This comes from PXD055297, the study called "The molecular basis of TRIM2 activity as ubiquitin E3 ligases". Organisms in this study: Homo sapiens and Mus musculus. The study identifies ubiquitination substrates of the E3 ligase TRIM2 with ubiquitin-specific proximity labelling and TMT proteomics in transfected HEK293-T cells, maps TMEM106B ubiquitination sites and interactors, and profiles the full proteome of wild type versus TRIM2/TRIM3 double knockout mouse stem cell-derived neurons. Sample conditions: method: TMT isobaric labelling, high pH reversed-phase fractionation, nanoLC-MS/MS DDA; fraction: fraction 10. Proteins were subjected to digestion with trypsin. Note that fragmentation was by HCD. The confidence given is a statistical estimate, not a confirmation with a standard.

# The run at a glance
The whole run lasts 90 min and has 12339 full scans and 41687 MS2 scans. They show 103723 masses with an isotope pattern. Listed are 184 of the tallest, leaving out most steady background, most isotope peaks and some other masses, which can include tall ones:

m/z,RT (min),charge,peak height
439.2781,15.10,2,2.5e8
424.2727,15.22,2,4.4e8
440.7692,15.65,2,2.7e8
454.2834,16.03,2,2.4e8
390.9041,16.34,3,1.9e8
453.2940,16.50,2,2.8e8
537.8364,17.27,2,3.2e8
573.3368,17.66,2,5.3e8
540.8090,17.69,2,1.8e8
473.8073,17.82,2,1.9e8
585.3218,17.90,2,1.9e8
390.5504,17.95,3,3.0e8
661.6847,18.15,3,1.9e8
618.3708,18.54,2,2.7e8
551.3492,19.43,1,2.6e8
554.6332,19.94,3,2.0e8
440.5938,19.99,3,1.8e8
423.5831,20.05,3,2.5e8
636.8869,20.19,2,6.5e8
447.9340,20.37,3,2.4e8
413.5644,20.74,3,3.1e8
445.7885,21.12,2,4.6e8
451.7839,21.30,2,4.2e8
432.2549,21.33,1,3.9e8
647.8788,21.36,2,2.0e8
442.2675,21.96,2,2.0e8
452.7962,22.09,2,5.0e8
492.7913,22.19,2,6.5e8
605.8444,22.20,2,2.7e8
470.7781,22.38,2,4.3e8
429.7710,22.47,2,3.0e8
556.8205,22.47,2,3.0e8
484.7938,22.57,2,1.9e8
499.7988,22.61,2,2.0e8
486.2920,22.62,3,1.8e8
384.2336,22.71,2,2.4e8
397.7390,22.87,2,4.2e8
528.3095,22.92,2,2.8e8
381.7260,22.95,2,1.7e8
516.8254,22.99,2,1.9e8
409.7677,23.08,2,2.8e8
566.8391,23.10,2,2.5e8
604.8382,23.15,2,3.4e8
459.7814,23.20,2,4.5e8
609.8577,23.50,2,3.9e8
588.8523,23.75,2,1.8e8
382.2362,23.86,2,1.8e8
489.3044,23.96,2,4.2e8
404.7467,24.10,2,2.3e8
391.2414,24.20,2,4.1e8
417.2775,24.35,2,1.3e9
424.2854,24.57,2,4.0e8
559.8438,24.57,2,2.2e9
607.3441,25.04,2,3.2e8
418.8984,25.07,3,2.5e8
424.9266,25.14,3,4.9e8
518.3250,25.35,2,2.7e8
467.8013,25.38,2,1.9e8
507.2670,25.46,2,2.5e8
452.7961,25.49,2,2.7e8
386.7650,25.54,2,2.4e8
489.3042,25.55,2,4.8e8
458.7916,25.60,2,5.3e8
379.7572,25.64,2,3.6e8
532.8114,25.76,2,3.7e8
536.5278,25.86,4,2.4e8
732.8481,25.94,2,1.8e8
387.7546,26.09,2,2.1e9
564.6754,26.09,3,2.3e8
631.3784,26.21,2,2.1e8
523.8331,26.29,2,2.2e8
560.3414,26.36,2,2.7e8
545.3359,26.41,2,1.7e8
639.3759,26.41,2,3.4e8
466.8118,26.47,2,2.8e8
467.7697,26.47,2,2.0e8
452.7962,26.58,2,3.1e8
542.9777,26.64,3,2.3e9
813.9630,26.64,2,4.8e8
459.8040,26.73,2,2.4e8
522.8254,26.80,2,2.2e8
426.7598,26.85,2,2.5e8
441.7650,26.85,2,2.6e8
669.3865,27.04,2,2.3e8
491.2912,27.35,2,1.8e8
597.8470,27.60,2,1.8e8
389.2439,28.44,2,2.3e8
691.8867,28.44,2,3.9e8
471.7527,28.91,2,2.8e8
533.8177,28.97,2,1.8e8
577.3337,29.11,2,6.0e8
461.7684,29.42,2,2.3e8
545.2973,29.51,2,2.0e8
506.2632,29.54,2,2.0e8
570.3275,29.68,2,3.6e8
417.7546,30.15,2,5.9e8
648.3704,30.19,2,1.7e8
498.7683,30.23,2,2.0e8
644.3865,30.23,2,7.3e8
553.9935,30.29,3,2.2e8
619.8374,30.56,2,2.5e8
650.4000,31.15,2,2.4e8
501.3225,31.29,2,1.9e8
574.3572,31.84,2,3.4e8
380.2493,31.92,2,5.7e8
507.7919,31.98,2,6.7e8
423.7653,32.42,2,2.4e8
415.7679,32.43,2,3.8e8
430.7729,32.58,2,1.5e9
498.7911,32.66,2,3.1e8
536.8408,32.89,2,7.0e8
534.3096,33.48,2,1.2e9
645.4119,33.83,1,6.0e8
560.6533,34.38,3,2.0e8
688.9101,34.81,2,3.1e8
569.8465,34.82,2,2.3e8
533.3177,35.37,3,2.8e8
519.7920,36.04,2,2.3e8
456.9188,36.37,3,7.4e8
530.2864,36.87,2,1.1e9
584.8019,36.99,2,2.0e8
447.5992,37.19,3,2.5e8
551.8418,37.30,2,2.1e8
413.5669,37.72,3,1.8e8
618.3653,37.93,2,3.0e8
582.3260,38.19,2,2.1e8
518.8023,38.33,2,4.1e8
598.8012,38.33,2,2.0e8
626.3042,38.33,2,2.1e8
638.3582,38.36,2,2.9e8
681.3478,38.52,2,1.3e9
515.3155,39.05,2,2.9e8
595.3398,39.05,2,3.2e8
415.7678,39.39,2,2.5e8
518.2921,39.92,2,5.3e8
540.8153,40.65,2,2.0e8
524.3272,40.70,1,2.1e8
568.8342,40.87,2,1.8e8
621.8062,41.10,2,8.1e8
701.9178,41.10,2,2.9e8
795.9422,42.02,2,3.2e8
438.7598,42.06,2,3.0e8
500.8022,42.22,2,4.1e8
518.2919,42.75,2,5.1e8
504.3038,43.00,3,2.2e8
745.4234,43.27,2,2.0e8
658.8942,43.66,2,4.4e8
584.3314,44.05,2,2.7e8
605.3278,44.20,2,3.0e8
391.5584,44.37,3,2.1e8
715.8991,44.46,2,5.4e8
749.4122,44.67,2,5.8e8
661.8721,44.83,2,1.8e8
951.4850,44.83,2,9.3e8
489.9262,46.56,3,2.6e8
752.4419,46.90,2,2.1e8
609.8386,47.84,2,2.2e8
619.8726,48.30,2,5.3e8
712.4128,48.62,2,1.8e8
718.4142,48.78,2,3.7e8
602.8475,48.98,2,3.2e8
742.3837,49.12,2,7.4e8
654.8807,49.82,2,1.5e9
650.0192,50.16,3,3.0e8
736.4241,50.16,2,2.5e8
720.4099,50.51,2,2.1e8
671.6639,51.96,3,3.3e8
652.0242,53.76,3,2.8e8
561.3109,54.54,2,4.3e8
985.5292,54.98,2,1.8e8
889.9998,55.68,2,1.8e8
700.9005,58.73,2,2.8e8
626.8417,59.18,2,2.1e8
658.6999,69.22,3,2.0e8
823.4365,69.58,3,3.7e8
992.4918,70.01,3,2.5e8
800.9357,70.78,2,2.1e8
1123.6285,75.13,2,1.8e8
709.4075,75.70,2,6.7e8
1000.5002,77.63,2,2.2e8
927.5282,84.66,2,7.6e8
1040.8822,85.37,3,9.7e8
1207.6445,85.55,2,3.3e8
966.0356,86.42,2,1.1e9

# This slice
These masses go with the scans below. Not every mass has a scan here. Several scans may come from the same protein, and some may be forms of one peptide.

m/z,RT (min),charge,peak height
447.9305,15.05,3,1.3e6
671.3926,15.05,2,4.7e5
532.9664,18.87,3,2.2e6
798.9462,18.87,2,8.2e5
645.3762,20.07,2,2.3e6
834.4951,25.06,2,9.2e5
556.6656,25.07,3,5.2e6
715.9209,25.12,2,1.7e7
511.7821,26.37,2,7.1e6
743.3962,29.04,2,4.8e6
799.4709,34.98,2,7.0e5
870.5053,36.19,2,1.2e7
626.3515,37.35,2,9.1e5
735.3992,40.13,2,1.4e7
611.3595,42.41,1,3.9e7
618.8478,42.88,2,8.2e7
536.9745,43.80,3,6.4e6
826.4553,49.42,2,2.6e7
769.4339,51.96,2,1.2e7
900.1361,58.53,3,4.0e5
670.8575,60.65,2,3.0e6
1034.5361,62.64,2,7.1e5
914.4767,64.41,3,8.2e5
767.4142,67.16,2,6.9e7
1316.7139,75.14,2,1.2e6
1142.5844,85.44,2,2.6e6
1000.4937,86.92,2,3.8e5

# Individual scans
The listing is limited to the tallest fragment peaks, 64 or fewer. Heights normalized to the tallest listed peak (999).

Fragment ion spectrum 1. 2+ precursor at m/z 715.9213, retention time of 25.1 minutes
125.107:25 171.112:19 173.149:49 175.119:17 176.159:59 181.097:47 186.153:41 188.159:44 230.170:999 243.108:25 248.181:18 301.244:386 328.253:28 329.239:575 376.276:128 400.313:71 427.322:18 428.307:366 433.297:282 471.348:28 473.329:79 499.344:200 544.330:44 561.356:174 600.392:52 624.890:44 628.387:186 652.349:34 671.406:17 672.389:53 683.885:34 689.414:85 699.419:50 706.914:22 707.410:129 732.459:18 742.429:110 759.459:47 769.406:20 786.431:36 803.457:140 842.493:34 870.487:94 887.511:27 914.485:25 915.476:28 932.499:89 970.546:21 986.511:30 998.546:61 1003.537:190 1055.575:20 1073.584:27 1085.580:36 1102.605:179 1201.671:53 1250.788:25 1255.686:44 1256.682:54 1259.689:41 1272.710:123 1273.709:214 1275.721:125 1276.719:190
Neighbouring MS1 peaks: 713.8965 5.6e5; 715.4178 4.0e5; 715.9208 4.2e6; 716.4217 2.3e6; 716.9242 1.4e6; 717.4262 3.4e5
Interpreted peaks:
376.276  y1
433.297  y2
561.356  y3
689.414  y4
803.457  y5
932.499  y6
1003.537  y7
1102.605  y8
329.239  b1
428.307  b2
499.344  b3
628.387  b4
742.429  b5
870.487  b6
998.546  b7
1055.575  b8
544.330  y3-NH3
671.406  y4-H2O
672.389  y4-NH3
786.431  y5-NH3
914.485  y6-H2O
915.476  y6-NH3
986.511  y7-NH3
1085.580  y8-NH3
301.244  a1
400.313  a2
471.348  a3
600.392  a4
842.493  a6
970.546  a7
706.914  prec-H2O++
707.410  prec-NH3++
171.112  internal-VA
243.108  internal-NQ
230.170  whole tag
Sequence: (tmt)-VVAENQQGK(tmt)
Match probability: 99%
Could also be: none close
From: Neural cell adhesion molecule 1 (Ncam1, P13595)

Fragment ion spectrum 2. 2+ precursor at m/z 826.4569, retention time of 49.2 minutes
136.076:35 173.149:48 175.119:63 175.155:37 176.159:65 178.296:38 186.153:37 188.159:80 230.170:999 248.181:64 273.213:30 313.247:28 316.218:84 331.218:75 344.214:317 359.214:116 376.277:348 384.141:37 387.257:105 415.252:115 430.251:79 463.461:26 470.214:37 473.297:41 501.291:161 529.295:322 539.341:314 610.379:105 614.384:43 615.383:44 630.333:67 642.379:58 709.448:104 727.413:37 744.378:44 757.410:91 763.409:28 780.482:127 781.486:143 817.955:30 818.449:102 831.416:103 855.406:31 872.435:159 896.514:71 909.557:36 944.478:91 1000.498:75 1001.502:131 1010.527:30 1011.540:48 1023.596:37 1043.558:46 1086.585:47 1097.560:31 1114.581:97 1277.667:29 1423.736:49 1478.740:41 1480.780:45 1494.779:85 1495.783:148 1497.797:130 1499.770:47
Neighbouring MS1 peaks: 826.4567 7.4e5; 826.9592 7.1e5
Interpreted peaks:
376.277  y1
539.341  y2
709.448  y4
780.482  y5
344.214  b1
415.252  b2
529.295  b3
642.379  b4
757.410  b5
872.435  b6
1000.498  b8
855.406  b6-NH3
316.218  a1
387.257  a2
614.384  a4
136.076  Y immonium
230.170  whole tag
Sequence: (tmt)-NANIDDAGIYK(tmt)
Match probability: 99%
Could also be: none close
From: Neural cell adhesion molecule 1 (Ncam1, P13595)

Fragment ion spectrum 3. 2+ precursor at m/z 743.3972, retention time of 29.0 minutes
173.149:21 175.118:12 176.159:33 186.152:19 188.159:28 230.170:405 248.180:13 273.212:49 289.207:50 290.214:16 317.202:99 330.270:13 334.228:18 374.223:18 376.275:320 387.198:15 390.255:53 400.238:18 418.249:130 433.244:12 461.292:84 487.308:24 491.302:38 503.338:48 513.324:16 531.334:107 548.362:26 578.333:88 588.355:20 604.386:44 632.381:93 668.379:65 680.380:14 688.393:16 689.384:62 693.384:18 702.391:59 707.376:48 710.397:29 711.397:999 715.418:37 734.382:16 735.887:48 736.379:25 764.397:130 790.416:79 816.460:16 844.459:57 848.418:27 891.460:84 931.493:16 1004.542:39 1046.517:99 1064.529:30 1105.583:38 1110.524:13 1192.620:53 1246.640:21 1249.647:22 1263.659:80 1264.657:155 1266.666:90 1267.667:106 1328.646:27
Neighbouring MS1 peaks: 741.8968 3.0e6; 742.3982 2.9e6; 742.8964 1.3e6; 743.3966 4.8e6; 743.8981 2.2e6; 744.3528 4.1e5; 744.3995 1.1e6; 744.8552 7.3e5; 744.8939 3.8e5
Interpreted peaks:
376.275  y1
491.302  y2
578.333  y3
707.376  y4
317.202  b1
418.249  b2
531.334  b3
632.381  b4
1110.524  b8
790.416  y5-CH4SO
891.460  y6-CH4SO
1004.542  y7-CH4SO
400.238  b2-H2O
513.324  b3-H2O
715.418  b5-CH4SO
844.459  b6-CH4SO
931.493  b7-CH4SO
1046.517  b8-CH4SO
289.207  a1
390.255  a2
503.338  a3
604.386  a4
711.397  prec-CH4SO++
230.170  whole tag
Sequence: (tmt)-STLTM(ox)ESDK(tmt)
Match probability: 99%
Could also be: none close
From: Clathrin heavy chain 1 (Cltc, Q68FD5) (or a close relative)

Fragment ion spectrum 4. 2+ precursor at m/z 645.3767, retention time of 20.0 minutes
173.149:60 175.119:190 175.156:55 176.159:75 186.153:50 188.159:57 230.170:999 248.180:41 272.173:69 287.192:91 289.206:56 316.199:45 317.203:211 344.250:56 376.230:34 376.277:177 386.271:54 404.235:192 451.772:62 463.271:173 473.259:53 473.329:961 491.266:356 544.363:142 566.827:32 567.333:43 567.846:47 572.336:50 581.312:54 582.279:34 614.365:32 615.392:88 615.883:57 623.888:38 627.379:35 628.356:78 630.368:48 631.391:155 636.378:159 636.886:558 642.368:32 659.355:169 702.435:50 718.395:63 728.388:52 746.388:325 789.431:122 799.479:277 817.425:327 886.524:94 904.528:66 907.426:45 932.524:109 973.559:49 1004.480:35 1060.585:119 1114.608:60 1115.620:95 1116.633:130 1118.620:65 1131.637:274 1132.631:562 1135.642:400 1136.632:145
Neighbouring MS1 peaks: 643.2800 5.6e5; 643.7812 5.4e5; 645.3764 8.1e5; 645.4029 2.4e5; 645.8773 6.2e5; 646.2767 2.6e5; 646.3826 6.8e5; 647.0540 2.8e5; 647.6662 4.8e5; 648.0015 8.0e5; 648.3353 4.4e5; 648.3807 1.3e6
Interpreted peaks:
376.277  y1
473.329  y2
544.363  y3
631.391  y4
316.199  y4++
702.435  y5
799.479  y6
886.524  y7
973.559  y8
317.203  b1
404.235  b2
491.266  b3
659.355  b5
746.388  b6
817.425  b7
614.365  y4-NH3
473.259  b3-H2O
728.388  b6-H2O
289.206  a1
463.271  a3
718.395  a6
789.431  a7
636.378  prec-H2O++
230.170  whole tag
Sequence: (tmt)-SSSPASAPK(tmt)
Match probability: 99%
Could also be: none close
From: Neural cell adhesion molecule 1 (Ncam1, P13595)

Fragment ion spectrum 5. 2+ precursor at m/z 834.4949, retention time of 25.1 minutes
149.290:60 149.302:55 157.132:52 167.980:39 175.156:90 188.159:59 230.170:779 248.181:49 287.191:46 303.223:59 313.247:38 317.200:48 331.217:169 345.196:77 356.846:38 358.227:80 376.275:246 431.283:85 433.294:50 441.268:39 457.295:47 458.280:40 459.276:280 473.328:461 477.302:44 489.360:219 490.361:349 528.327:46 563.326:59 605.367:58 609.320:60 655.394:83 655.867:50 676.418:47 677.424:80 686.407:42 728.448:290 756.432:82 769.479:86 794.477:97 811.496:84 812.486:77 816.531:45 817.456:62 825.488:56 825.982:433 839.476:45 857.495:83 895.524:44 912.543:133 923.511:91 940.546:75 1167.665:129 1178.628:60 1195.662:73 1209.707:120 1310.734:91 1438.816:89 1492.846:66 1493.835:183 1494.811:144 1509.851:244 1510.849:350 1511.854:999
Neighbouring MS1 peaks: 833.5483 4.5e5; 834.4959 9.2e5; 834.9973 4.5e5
Interpreted peaks:
376.275  y1
473.328  y2
728.448  y5
857.495  y6
1209.707  y9
331.217  b1
459.276  b2
655.394  b4
811.496  b5
940.546  b6
1195.662  b9
839.476  y6-H2O
441.268  b2-H2O
794.477  b5-NH3
923.511  b6-NH3
1178.628  b9-NH3
303.223  a1
431.283  a2
912.543  a6
1167.665  a9
825.488  prec-H2O++
825.982  prec-NH3++
230.170  whole tag
Sequence: (tmt)-TQPVREPSAPK(tmt)
Match probability: 99%
Could also be: none close
From: Neural cell adhesion molecule 1 (Ncam1, P13595)

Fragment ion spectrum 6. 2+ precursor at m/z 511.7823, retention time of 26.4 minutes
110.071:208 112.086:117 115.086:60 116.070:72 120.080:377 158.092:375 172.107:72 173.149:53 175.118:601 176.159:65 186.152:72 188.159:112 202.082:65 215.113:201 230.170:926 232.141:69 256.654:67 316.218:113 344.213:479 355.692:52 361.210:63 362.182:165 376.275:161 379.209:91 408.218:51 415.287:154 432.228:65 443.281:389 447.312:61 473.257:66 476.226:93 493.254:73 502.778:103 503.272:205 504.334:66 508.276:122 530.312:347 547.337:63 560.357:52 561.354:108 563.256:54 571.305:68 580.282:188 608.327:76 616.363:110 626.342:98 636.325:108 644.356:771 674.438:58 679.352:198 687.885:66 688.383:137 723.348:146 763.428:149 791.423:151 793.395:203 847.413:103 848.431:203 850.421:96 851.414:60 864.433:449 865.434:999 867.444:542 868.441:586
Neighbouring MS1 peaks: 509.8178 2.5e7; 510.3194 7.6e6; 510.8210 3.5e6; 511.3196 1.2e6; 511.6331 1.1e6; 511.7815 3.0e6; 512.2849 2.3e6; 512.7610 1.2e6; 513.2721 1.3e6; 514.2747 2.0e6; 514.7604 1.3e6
Interpreted peaks:
175.118  y1
232.141  y2
379.209  y3
493.254  y4
580.282  y5
679.352  y6
344.213  b1
443.281  b2
530.312  b3
644.356  b4
791.423  b5
158.092  y1-NH3
215.113  y2-NH3
362.182  y3-NH3
476.226  y4-NH3
563.256  y5-NH3
626.342  b4-H2O
316.218  a1
415.287  a2
616.363  a4
763.428  a5
502.778  prec-H2O++
503.272  prec-NH3++
202.082  internal-SN
112.086  R-NH3 immonium
120.080  F immonium
230.170  whole tag
Sequence: (tmt)-NVSNFGR
Match probability: 99%
Could also be: none close
From: Clathrin heavy chain 1 (Cltc, Q68FD5)

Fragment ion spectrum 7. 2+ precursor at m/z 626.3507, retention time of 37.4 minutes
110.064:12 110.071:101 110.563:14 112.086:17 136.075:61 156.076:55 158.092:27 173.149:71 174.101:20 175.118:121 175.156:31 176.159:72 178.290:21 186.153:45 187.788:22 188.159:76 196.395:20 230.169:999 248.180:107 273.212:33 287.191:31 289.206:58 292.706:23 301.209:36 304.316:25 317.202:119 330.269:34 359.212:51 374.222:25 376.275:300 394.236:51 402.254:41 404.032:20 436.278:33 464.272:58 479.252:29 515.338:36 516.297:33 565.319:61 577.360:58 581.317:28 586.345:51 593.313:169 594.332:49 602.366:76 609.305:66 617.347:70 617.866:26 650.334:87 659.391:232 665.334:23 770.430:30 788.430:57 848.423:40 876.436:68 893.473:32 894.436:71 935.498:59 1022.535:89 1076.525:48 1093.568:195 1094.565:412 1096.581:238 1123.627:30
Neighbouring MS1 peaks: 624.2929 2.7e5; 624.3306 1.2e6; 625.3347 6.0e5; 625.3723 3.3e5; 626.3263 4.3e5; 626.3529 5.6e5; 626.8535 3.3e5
Interpreted peaks:
376.275  y1
602.366  y3
659.391  y4
788.430  y5
935.498  y6
317.202  b1
464.272  b2
593.313  b3
650.334  b4
876.436  b6
770.430  y5-H2O
289.206  a1
436.278  a2
565.319  a3
617.347  prec-H2O++
230.169  whole tag
Sequence: (tmt)-SFEGPEK(tmt)
Match probability: 95%
Could also be: none close
From: IQ motif and SEC7 domain-containing protein 1 (Iqsec1, Q8R0S2)

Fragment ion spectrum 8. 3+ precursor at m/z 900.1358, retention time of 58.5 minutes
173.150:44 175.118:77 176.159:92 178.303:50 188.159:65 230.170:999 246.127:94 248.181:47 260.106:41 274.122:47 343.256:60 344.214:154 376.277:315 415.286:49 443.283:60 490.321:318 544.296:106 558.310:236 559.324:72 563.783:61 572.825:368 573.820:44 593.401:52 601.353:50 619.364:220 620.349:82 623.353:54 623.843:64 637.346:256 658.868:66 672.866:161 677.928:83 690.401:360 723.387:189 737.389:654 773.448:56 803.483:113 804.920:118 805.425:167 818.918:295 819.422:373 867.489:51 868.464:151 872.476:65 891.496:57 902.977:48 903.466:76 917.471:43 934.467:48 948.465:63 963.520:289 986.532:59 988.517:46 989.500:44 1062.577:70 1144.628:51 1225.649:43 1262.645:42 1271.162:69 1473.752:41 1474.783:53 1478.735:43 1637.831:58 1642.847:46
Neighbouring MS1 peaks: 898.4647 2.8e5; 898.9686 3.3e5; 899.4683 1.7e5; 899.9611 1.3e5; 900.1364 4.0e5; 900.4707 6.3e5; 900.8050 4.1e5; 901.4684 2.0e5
Interpreted peaks:
376.277  y1
490.321  y2
619.364  y3
690.401  y4
803.483  y5
963.520  y6
1062.577  y7
1225.649  y8
344.214  b1
443.283  b2
558.310  b3
1144.628  b6
572.825  b6++
637.346  b7++
672.866  b8++
1473.752  b9
737.389  b9++
818.918  b10++
948.465  b12++
601.353  y3-H2O
415.286  a2
246.127  internal-C(cam)I-CO
260.106  internal-VC(cam)
274.122  internal-C(cam)I
230.170  whole tag
819.422  b10++ isotope
Sequence: (tmt)-NVDK(tmt)NDEAEYVC(cam)IAENK(tmt)
Match probability: 99%
Could also be: none close
From: Neural cell adhesion molecule 1 (Ncam1, P13595)

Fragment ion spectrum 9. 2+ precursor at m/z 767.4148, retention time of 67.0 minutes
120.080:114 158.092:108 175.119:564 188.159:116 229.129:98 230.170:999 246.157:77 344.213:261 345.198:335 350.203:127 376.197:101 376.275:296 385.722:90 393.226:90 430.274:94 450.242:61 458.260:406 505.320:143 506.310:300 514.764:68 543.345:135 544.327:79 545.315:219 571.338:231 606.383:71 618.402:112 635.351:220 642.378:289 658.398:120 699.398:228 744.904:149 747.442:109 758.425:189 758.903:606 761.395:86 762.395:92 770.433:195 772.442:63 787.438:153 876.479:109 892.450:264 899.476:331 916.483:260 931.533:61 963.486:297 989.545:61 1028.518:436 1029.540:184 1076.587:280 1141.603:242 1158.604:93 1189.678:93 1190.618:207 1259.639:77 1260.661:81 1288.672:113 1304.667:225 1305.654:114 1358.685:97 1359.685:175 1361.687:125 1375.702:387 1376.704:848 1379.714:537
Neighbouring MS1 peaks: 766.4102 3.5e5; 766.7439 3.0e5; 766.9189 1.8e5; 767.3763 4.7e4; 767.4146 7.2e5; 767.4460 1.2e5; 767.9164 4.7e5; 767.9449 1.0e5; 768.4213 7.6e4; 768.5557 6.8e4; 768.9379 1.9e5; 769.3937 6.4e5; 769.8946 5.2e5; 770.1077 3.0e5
Interpreted peaks:
175.119  y1
246.157  y2
393.226  y3
506.310  y4
635.351  y5
892.450  y8
963.486  y9
1076.587  y10
1190.618  y11
344.213  b1
458.260  b2
571.338  b3
642.378  b4
699.398  b5
770.433  b6
899.476  b7
1028.518  b8
1141.603  b9
1288.672  b10
158.092  y1-NH3
229.129  y2-NH3
376.197  y3-NH3
543.345  a3
758.903  prec-NH3++
120.080  F immonium
230.170  whole tag
Sequence: (tmt)-NNLAGAEELFAR
Match probability: 99%
Could also be: none close
From: Clathrin heavy chain 1 (Cltc, Q68FD5)

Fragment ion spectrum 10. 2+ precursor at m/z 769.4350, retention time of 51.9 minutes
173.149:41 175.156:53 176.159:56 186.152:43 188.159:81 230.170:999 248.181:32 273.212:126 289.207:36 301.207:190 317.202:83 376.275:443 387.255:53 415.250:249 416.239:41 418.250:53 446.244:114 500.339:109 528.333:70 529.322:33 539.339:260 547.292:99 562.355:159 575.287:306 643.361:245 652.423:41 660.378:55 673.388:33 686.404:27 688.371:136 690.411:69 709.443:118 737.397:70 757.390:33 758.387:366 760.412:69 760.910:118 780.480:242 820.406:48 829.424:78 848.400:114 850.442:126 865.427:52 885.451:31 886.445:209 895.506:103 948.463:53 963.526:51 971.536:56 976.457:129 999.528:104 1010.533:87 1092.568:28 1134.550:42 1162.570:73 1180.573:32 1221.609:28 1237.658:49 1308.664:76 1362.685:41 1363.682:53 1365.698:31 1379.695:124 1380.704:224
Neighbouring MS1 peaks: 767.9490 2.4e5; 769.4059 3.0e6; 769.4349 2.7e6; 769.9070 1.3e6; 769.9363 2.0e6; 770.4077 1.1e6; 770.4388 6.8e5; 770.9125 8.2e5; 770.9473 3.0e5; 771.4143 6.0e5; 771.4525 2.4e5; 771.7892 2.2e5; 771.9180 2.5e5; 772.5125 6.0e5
Against scan 2, this peptide measures about 114.04 Da lighter. The peaks in common include that scan's y1, y2, y4 and y5. Moved by the same mass: scan 2's b2 to 301.207 (b1 here), b3 to 415.250 (b2 here), b4 to 528.333 (b3 here), b5 to 643.361 (b4 here), b6 to 758.387 (b5 here).
Interpreted peaks:
376.275  y1
539.339  y2
652.423  y3
709.443  y4
780.480  y5
895.506  y6
1010.533  y7
1237.658  y9
301.207  b1
415.250  b2
528.333  b3
643.361  b4
758.387  b5
829.424  b6
886.445  b7
999.528  b8
273.212  a1
387.255  a2
500.339  a3
971.536  a8
230.170  whole tag
Sequence: (tmt)-ANIDDAGIYK(tmt)
Match probability: 99%
Could also be: none close
From: Neural cell adhesion molecule 1 (Ncam1, P13595)

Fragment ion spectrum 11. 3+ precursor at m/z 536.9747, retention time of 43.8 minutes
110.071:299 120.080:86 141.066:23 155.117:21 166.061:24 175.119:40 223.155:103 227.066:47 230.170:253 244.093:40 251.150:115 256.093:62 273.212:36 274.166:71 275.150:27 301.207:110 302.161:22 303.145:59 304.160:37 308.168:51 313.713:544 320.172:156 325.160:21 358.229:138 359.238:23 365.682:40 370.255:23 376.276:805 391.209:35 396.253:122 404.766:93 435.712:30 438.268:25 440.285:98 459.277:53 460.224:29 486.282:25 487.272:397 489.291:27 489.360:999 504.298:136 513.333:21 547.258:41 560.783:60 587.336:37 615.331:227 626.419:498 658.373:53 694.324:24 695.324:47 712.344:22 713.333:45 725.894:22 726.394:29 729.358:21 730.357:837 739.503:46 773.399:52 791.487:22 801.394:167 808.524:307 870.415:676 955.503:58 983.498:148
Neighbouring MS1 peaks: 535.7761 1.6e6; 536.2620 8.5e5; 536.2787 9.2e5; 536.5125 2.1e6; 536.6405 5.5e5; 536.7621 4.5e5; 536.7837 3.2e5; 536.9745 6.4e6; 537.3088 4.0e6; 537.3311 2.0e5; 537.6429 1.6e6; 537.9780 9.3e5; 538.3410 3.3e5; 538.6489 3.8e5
Interpreted peaks:
376.276  y1
489.360  y2
626.419  y3
313.713  y3++
739.503  y4
370.255  y4++
808.524  y5
404.766  y5++
440.285  y6++
301.207  b1
358.229  b2
487.272  b3
615.331  b4
730.357  b5
801.394  b6
870.415  b7
983.498  b8
560.783  b9++
396.253  y5-NH3++
712.344  b5-H2O
713.333  b5-NH3
273.212  a1
459.277  a3
587.336  a4
773.399  a6
955.503  a8
141.066  internal-AS(-h2o)
223.155  internal-IH-CO
244.093  internal-QD
251.150  internal-IH
256.093  internal-DAS(-h2o)
302.161  internal-S(-h2o)IH-H2O
320.172  internal-S(-h2o)IH
391.209  internal-AS(-h2o)IH
110.071  H immonium
230.170  whole tag
Sequence: (tmt)-AGEQDAS(-h2o)IHLK(tmt)
Match probability: 90%
Could also be: none close
From: Neural cell adhesion molecule 1 (Ncam1, P13595)

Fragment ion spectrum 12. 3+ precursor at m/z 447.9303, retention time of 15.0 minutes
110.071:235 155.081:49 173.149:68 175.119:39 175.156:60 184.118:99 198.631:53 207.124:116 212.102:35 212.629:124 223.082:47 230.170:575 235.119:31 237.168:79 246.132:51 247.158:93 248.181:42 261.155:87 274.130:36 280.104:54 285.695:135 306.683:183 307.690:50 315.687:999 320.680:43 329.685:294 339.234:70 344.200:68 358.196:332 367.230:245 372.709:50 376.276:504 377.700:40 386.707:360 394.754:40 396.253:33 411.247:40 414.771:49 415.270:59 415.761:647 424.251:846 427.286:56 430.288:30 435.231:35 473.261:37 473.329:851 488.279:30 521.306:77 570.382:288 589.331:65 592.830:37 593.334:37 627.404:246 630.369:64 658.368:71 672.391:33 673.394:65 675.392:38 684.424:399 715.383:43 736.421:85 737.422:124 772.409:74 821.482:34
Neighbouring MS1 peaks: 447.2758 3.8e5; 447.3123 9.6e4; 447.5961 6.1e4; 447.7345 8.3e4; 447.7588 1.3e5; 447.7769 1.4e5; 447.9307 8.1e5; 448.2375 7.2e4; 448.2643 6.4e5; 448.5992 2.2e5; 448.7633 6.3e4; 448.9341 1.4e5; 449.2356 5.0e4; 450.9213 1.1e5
Interpreted peaks:
376.276  y1
473.329  y2
237.168  y2++
570.382  y3
285.695  y3++
627.404  y4
684.424  y5
821.482  y6
411.247  y6++
488.279  y8++
367.230  b1
184.118  b1++
424.251  b2
212.629  b2++
521.306  b3
261.155  b3++
658.368  b4
329.685  b4++
715.383  b5
358.196  b5++
772.409  b6
386.707  b6++
435.231  b7++
320.680  b4-H2O++
377.700  b6-H2O++
339.234  a1
396.253  a2
630.369  a4
155.081  internal-GP
207.124  internal-PH-CO
212.102  internal-GGP
235.119  internal-PH
110.071  H immonium
230.170  whole tag
Sequence: (tmt)-HGPHGGPPK(tmt)
Match probability: 99%
Could also be: none close
From: IQ motif and SEC7 domain-containing protein 1 (Iqsec1, Q8R0S2)

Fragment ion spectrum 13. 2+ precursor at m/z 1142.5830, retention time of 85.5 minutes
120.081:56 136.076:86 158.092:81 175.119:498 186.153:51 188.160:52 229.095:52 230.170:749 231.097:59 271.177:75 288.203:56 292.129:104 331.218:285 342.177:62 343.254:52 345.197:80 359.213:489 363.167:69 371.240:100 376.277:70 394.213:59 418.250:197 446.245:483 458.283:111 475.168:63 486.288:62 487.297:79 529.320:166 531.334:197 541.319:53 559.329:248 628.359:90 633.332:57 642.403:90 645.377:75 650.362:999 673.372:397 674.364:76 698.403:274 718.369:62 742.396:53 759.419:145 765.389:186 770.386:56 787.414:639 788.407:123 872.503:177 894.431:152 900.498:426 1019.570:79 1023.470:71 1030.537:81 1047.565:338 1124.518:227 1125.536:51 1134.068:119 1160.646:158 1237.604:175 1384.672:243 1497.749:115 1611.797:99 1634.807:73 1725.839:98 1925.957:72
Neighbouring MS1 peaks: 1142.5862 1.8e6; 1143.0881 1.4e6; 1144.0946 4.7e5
Interpreted peaks:
175.119  y1
288.203  y2
487.297  y4
650.362  y5
765.389  y6
894.431  y7
1023.470  y8
1124.518  y9
1237.604  y10
1384.672  y11
1497.749  y12
1611.797  y13
1725.839  y14
359.213  b1
446.245  b2
559.329  b3
673.372  b4
787.414  b5
900.498  b6
1047.565  b7
1160.646  b8
1634.807  b12
158.092  y1-NH3
271.177  y2-NH3
633.332  y5-NH3
541.319  b3-H2O
770.386  b5-NH3
1030.537  b7-NH3
331.218  a1
418.250  a2
531.334  a3
645.377  a4
759.419  a5
872.503  a6
1019.570  a7
1134.068  prec-NH3++
229.095  internal-NN
231.097  internal-TE
292.129  internal-YQ
342.177  internal-LNN
363.167  internal-YQA
475.168  internal-TEED
120.081  F immonium
136.076  Y immonium
230.170  whole tag
Sequence: (tmt)-ESLNNLFITEEDYQALR
Match probability: 99%
Could also be: none close
From: Clathrin heavy chain 1 (Cltc, Q68FD5)

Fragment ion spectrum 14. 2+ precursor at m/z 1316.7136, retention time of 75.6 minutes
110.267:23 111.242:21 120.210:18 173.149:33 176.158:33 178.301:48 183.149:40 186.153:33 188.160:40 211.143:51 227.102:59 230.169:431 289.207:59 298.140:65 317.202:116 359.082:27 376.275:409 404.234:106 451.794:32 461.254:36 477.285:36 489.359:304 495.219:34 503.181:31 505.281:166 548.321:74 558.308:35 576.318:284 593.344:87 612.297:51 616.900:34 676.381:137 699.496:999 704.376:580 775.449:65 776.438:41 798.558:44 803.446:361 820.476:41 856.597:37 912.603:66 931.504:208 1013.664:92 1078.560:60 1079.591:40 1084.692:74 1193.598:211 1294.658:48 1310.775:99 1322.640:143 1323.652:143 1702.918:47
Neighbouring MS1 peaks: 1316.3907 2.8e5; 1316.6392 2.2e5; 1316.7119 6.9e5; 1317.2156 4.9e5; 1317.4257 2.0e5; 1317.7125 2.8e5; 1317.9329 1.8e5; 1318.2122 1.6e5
Interpreted peaks:
376.275  y1
489.359  y2
699.496  y4
798.558  y5
912.603  y7
1084.692  y9
1310.775  y11
317.202  b1
404.234  b2
505.281  b3
576.318  b4
704.376  b5
803.446  b6
931.504  b7
1193.598  b9
1322.640  b10
558.308  b4-H2O
289.207  a1
477.285  a3
548.321  a4
676.381  a5
775.449  a6
183.149  internal-PI-CO
211.143  internal-PI
227.102  internal-EP
298.140  internal-PEA
230.169  whole tag
1323.652  b10 isotope
Sequence: (tmt)-SSTAQVQFDEPEATGGVPILK(tmt)
Match probability: 99%
Could also be: none close
From: Neural cell adhesion molecule 1 (Ncam1, P13595)

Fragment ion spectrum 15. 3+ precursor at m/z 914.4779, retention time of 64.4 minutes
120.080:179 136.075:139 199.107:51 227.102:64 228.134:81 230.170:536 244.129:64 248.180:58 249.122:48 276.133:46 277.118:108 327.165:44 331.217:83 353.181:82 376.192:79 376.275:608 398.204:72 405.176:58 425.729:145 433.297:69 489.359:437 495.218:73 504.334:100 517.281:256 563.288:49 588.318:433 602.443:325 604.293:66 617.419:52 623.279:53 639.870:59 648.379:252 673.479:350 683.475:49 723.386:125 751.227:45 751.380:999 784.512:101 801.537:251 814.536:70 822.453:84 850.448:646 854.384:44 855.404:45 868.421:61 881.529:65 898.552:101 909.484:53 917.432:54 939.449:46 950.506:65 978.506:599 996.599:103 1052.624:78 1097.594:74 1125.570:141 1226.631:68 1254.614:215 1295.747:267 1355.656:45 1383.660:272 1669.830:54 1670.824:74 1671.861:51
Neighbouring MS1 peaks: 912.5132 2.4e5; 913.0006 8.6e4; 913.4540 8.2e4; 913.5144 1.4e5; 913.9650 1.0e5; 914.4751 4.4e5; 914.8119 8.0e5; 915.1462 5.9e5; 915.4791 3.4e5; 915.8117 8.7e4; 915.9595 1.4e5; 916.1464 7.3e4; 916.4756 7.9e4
Interpreted peaks: nothing assigned
Sequence: no reliable match

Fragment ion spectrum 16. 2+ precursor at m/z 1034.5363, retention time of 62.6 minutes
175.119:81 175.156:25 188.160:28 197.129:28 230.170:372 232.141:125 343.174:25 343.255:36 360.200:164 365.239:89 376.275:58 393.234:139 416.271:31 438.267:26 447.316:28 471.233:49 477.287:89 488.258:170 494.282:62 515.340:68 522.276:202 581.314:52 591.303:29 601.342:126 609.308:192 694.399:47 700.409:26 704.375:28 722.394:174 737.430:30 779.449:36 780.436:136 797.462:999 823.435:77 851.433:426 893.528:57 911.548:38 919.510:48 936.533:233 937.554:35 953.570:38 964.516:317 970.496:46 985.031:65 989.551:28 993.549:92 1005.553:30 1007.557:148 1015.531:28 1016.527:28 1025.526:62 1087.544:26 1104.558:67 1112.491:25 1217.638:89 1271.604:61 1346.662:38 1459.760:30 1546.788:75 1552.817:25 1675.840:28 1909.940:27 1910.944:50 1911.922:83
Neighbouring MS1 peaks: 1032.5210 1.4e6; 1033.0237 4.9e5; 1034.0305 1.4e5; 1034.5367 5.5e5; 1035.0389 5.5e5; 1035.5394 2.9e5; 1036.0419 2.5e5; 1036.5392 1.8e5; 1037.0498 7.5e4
Interpreted peaks:
175.119  y1
232.141  y2
360.200  y3
488.258  y4
601.342  y5
700.409  y6
797.462  y7
953.570  y8
477.287  y8++
1104.558  y9
1217.638  y10
1459.760  y12
1546.788  y13
1675.840  y14
393.234  b1
522.276  b2
609.308  b3
722.394  b4
851.433  b5
964.516  b6
1271.604  b8
343.174  y3-NH3
471.233  y4-NH3
780.436  y7-NH3
936.533  y8-NH3
1087.544  y9-NH3
591.303  b3-H2O
704.375  b4-H2O
365.239  a1
494.282  a2
581.314  a3
694.399  a4
823.435  a5
1025.526  prec-H2O++
197.129  internal-PV
438.267  internal-PVLQ
230.170  whole tag
Sequence: (tmt)-YESLELC(triox)RPVLQQGR
Match probability: 90%
Could also be: none close
From: Clathrin heavy chain 1 (Cltc, Q68FD5)

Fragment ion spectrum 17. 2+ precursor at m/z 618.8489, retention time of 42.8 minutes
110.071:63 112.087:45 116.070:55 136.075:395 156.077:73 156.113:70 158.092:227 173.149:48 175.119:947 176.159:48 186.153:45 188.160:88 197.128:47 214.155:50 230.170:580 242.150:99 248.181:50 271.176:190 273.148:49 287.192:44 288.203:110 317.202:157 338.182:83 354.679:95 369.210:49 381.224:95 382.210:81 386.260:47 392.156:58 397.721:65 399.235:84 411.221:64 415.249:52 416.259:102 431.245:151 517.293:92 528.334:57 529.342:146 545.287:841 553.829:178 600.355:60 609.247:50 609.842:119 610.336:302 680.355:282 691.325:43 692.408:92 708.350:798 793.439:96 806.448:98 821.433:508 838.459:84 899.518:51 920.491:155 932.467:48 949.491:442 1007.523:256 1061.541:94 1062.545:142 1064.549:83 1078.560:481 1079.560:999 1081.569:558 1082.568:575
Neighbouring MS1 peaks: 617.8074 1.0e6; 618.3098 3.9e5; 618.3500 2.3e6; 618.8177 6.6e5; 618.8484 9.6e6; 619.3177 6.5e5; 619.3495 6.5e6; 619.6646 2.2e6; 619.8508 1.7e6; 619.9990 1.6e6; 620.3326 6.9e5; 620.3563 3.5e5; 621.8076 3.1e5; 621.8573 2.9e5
Interpreted peaks:
175.119  y1
288.203  y2
416.259  y3
529.342  y4
692.408  y5
806.448  y6
920.491  y7
317.202  b1
431.245  b2
545.287  b3
708.350  b4
821.433  b5
949.491  b6
158.092  y1-NH3
271.176  y2-NH3
399.235  y3-NH3
691.325  b4-NH3
932.467  b6-NH3
517.293  a3
680.355  a4
793.439  a5
609.842  prec-H2O++
610.336  prec-NH3++
214.155  internal-LQ-CO
242.150  internal-LQ
392.156  internal-NNY
112.087  R-NH3 immonium
136.075  Y immonium
230.170  whole tag
Sequence: (tmt)-SNNYLQIR
Match probability: 99%
Could also be: none close
From: Neural cell adhesion molecule 1 (Ncam1, P13595)

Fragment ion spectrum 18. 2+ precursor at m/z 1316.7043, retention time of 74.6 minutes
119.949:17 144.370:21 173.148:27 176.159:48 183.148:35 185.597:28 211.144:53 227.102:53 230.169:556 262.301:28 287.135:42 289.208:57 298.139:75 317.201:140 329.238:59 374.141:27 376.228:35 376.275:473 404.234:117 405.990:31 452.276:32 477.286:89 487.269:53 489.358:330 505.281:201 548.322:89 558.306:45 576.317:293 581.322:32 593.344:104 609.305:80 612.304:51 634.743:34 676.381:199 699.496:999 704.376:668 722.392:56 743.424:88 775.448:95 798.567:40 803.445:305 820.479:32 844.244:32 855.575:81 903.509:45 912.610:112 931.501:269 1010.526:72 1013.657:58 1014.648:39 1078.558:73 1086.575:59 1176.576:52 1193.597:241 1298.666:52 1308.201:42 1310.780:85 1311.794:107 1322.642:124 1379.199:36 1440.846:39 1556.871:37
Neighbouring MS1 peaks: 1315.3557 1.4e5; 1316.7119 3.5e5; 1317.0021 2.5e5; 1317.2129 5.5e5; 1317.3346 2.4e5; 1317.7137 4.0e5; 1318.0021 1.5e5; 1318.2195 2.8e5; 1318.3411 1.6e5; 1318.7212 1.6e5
The same precursor as scan 14. Shared peaks include that scan's b9, b10, y1, y2, y4, y5, y7 and y11.
Interpreted peaks:
376.275  y1
489.358  y2
699.496  y4
798.567  y5
912.610  y7
1013.657  y8
1310.780  y11
317.201  b1
404.234  b2
505.281  b3
576.317  b4
704.376  b5
803.445  b6
931.501  b7
1193.597  b9
1322.642  b10
487.269  b3-H2O
558.306  b4-H2O
1176.576  b9-NH3
289.208  a1
477.286  a3
548.322  a4
676.381  a5
775.448  a6
903.509  a7
1308.201  prec-NH3++
183.148  internal-PI-CO
211.144  internal-PI
227.102  internal-EP
287.135  internal-ATGG
298.139  internal-PEA
230.169  whole tag
1311.794  y11 isotope
Sequence: (tmt)-SSTAQVQFDEPEATGGVPILK(tmt)
Match probability: 90%
Could also be: none close
From: Neural cell adhesion molecule 1 (Ncam1, P13595)

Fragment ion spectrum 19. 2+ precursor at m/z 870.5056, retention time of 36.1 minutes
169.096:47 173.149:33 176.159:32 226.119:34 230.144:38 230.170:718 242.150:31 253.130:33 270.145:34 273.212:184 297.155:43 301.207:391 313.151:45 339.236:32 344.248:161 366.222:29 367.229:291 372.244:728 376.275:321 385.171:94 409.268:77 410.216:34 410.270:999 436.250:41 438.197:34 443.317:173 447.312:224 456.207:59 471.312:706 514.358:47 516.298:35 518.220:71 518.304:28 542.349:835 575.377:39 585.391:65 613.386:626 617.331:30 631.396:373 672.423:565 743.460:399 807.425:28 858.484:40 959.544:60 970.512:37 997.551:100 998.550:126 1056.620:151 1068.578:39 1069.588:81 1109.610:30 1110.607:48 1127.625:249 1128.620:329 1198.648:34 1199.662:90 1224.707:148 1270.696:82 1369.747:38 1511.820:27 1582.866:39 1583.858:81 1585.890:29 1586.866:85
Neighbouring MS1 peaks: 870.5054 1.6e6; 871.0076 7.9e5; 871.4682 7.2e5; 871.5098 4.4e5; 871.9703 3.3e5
Interpreted peaks:
376.275  y1
447.312  y2
672.423  y4
743.460  y5
858.484  y6
1127.625  y9
301.207  b1
372.244  b2
471.312  b3
542.349  b4
613.386  b5
997.551  b9
1068.578  b10
1109.610  y9-H2O
1110.607  y9-NH3
273.212  a1
344.248  a2
443.317  a3
514.358  a4
585.391  a5
169.096  internal-AP
226.119  internal-PQ
242.150  internal-AVA
270.145  internal-PAT
297.155  internal-APQ
385.171  internal-PATD
456.207  internal-PATDA
230.170  whole tag
998.550  b9 isotope
1128.620  y9 isotope
Sequence: (tmt)-AAVAAPATDAPQAK(tmt)
Match probability: 99%
Could also be: none close
From: Neural cell adhesion molecule 1 (Ncam1, P13595)

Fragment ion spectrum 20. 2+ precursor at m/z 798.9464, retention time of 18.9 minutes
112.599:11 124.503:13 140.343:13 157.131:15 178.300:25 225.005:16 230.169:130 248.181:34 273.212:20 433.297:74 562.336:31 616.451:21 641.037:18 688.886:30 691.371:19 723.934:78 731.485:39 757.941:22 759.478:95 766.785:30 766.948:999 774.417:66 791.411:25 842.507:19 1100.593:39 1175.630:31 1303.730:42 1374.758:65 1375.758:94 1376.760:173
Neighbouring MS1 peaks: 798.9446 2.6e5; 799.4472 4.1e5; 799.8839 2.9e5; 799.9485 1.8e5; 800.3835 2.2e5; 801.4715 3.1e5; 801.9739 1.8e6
Interpreted peaks:
433.297  y2
562.336  y3
691.371  y4
759.478  b3
774.417  y5-CH4SO
1100.593  b6-CH4SO
616.451  a2
731.485  a3
766.948  prec-CH4SO++
230.169  whole tag
Sequence: (tmt)-GK(tmt)DM(ox)EEGK(tmt)
Match probability: 90%
Could also be: none close
From: Neural cell adhesion molecule 1 (Ncam1, P13595)

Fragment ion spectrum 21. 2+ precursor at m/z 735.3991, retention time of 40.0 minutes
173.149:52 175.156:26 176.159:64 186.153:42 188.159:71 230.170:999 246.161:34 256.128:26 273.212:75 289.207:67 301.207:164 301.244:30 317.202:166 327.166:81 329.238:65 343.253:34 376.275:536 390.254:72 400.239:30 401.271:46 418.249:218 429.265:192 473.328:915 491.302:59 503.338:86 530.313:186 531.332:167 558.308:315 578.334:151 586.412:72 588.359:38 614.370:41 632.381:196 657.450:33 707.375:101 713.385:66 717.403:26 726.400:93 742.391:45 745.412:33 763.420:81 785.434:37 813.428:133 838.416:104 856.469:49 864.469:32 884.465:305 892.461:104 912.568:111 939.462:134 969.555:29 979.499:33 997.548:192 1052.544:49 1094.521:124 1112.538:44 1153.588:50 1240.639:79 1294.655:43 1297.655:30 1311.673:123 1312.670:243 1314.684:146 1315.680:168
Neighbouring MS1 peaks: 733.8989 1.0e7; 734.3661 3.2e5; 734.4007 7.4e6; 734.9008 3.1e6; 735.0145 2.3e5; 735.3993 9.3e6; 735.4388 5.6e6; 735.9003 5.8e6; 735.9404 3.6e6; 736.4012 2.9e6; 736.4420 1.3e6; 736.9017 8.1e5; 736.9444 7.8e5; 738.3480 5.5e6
Compared with scan 3, this peptide measures about 16.00 Da lighter. The peaks in common include that scan's b1, b2, b3, b4, y1, y2, y3 and y4. Shifted by that mass: scan 3's b8 to 1094.521.
Interpreted peaks:
376.275  y1
491.302  y2
578.334  y3
707.375  y4
838.416  y5
939.462  y6
1052.544  y7
1153.588  y8
317.202  b1
418.249  b2
531.332  b3
632.381  b4
763.420  b5
892.461  b6
979.499  b7
1094.521  b8
400.239  b2-H2O
614.370  b4-H2O
745.412  b5-H2O
289.207  a1
390.254  a2
503.338  a3
864.469  a6
726.400  prec-H2O++
230.170  whole tag
Sequence: (tmt)-STLTMESDK(tmt)
Match probability: 99%
Could also be: none close
From: Clathrin heavy chain 1 (Cltc, Q68FD5) (or a close relative)

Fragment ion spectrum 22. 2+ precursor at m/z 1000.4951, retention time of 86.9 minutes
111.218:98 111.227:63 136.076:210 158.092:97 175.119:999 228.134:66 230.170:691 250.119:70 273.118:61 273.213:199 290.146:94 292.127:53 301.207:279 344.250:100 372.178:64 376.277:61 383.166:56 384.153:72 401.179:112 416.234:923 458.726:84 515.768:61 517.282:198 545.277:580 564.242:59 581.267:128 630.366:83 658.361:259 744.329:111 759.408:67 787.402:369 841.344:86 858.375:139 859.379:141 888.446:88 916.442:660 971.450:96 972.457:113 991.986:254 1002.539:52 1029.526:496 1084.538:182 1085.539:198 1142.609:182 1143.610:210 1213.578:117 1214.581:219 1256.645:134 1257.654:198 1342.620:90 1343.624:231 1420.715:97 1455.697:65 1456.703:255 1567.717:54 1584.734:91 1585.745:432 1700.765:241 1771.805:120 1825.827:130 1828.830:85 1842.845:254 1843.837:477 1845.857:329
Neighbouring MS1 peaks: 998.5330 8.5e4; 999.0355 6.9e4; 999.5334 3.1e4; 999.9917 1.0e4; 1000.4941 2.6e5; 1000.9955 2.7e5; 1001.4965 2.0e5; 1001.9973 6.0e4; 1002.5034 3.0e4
Interpreted peaks:
175.119  y1
290.146  y2
581.267  y4
744.329  y5
858.375  y6
971.450  y7
1084.538  y8
1213.578  y9
1342.620  y10
1455.697  y11
1584.734  y12
301.207  b1
416.234  b2
545.277  b3
658.361  b4
787.402  b5
916.442  b6
1029.526  b7
1142.609  b8
1256.645  b9
158.092  y1-NH3
273.118  y2-NH3
401.179  y3-NH3
564.242  y4-NH3
841.344  y6-NH3
1567.717  y12-NH3
273.213  a1
517.282  a3
630.366  a4
759.408  a5
888.446  a6
991.986  prec-NH3++
228.134  internal-IN
292.127  internal-YQ
372.178  internal-ELE
136.076  Y immonium
230.170  whole tag
859.379  y6 isotope
972.457  y7 isotope
1085.539  y8 isotope
1143.610  b8 isotope
1257.654  b9 isotope
Sequence: (tmt)-ADELEELINYYQDR
Match probability: 99%
Could also be: none close
From: Clathrin heavy chain 1 (Cltc, Q68FD5)

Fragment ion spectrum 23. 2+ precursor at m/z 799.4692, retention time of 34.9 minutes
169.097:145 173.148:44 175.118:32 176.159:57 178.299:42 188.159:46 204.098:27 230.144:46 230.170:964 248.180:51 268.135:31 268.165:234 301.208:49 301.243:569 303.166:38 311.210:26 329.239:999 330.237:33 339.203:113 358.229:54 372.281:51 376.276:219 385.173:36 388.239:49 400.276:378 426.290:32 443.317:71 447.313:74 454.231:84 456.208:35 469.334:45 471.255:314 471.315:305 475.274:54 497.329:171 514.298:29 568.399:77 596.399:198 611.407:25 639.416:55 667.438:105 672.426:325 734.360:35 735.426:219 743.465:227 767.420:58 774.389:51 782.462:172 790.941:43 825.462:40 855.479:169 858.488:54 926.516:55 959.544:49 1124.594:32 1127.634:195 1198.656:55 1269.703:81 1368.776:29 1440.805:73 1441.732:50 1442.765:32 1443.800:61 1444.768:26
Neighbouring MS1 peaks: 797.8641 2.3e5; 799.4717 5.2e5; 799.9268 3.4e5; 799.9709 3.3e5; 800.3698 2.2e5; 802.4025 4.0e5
Compared with scan 19, this peptide measures about 142.07 Da lighter. The peaks in common include that scan's y1, y2, y4, y5, y6 and y9. Moved by the same mass: that scan's b3 to 329.239 (b1 here), b4 to 400.276 (b2 here), b5 to 471.315 (b3 here), b9 to 855.479 (b7 here), b10 to 926.516 (b8 here).
Interpreted peaks:
376.276  y1
447.313  y2
672.426  y4
743.465  y5
858.488  y6
959.544  y7
1127.634  y9
1198.656  y10
1269.703  y11
329.239  b1
400.276  b2
471.315  b3
855.479  b7
926.516  b8
301.243  a1
372.281  a2
443.317  a3
169.097  internal-AP
385.173  internal-PATD
456.208  internal-PATDA
230.170  whole tag
Sequence: (tmt)-VAAPATDAPQAK(tmt)
Match probability: 99%
Could also be: none close
From: Neural cell adhesion molecule 1 (Ncam1, P13595)

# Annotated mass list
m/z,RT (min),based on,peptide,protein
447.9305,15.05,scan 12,(tmt)-HGPHGGPPK(tmt),Iqsec1
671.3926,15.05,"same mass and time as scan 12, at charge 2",(tmt)-HGPHGGPPK(tmt),Iqsec1
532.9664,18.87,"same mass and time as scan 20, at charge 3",(tmt)-GK(tmt)DM(ox)EEGK(tmt),Ncam1
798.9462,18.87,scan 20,(tmt)-GK(tmt)DM(ox)EEGK(tmt),Ncam1
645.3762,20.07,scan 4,(tmt)-SSSPASAPK(tmt),Ncam1
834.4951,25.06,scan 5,(tmt)-TQPVREPSAPK(tmt),Ncam1
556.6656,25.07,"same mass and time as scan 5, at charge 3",(tmt)-TQPVREPSAPK(tmt),Ncam1
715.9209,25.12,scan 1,(tmt)-VVAENQQGK(tmt),Ncam1
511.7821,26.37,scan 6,(tmt)-NVSNFGR,Cltc
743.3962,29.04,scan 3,(tmt)-STLTM(ox)ESDK(tmt),Cltc (or a close relative)
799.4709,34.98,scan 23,(tmt)-VAAPATDAPQAK(tmt),Ncam1
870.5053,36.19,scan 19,(tmt)-AAVAAPATDAPQAK(tmt),Ncam1
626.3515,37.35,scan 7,(tmt)-SFEGPEK(tmt),Iqsec1
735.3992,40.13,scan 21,(tmt)-STLTMESDK(tmt),Cltc (or a close relative)
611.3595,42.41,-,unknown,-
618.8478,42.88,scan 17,(tmt)-SNNYLQIR,Ncam1
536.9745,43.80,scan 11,(tmt)-AGEQDAS(-h2o)IHLK(tmt),Ncam1
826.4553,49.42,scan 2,(tmt)-NANIDDAGIYK(tmt),Ncam1
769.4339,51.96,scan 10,(tmt)-ANIDDAGIYK(tmt),Ncam1
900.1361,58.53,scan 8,(tmt)-NVDK(tmt)NDEAEYVC(cam)IAENK(tmt),Ncam1
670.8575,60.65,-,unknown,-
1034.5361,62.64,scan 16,(tmt)-YESLELC(triox)RPVLQQGR,Cltc
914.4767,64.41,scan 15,unknown,-
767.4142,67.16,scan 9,(tmt)-NNLAGAEELFAR,Cltc
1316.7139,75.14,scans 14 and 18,(tmt)-SSTAQVQFDEPEATGGVPILK(tmt),Ncam1
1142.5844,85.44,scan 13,(tmt)-ESLNNLFITEEDYQALR,Cltc
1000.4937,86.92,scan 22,(tmt)-ADELEELINYYQDR,Cltc

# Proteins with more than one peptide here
- Scans 1, 2, 4, 5, 8, 10, 11, 14, 17, 18, 19, 20 and 23: 12 peptides of Neural cell adhesion molecule 1 (Ncam1, P13595). These scans cover residues 85-95, 170-177, 277-304, 513-533, 596-606, 674-682, 759-766, 885-893 and 961-974 of its 1115 residues.
- Scans 3, 6, 9, 13, 16, 21 and 22: 6 peptides of Clathrin heavy chain 1 (Cltc, Q68FD5). These scans cover residues 28-36, 355-366, 430-444, 1220-1226, 1280-1293 and 1465-1481 of its 1675 residues. 1 of the peptides could also come from a close relative.
- Scans 7 and 12: 2 peptides of IQ motif and SEC7 domain-containing protein 1 (Iqsec1, Q8R0S2). These scans cover residues 179-185 and 418-426 of its 961 residues.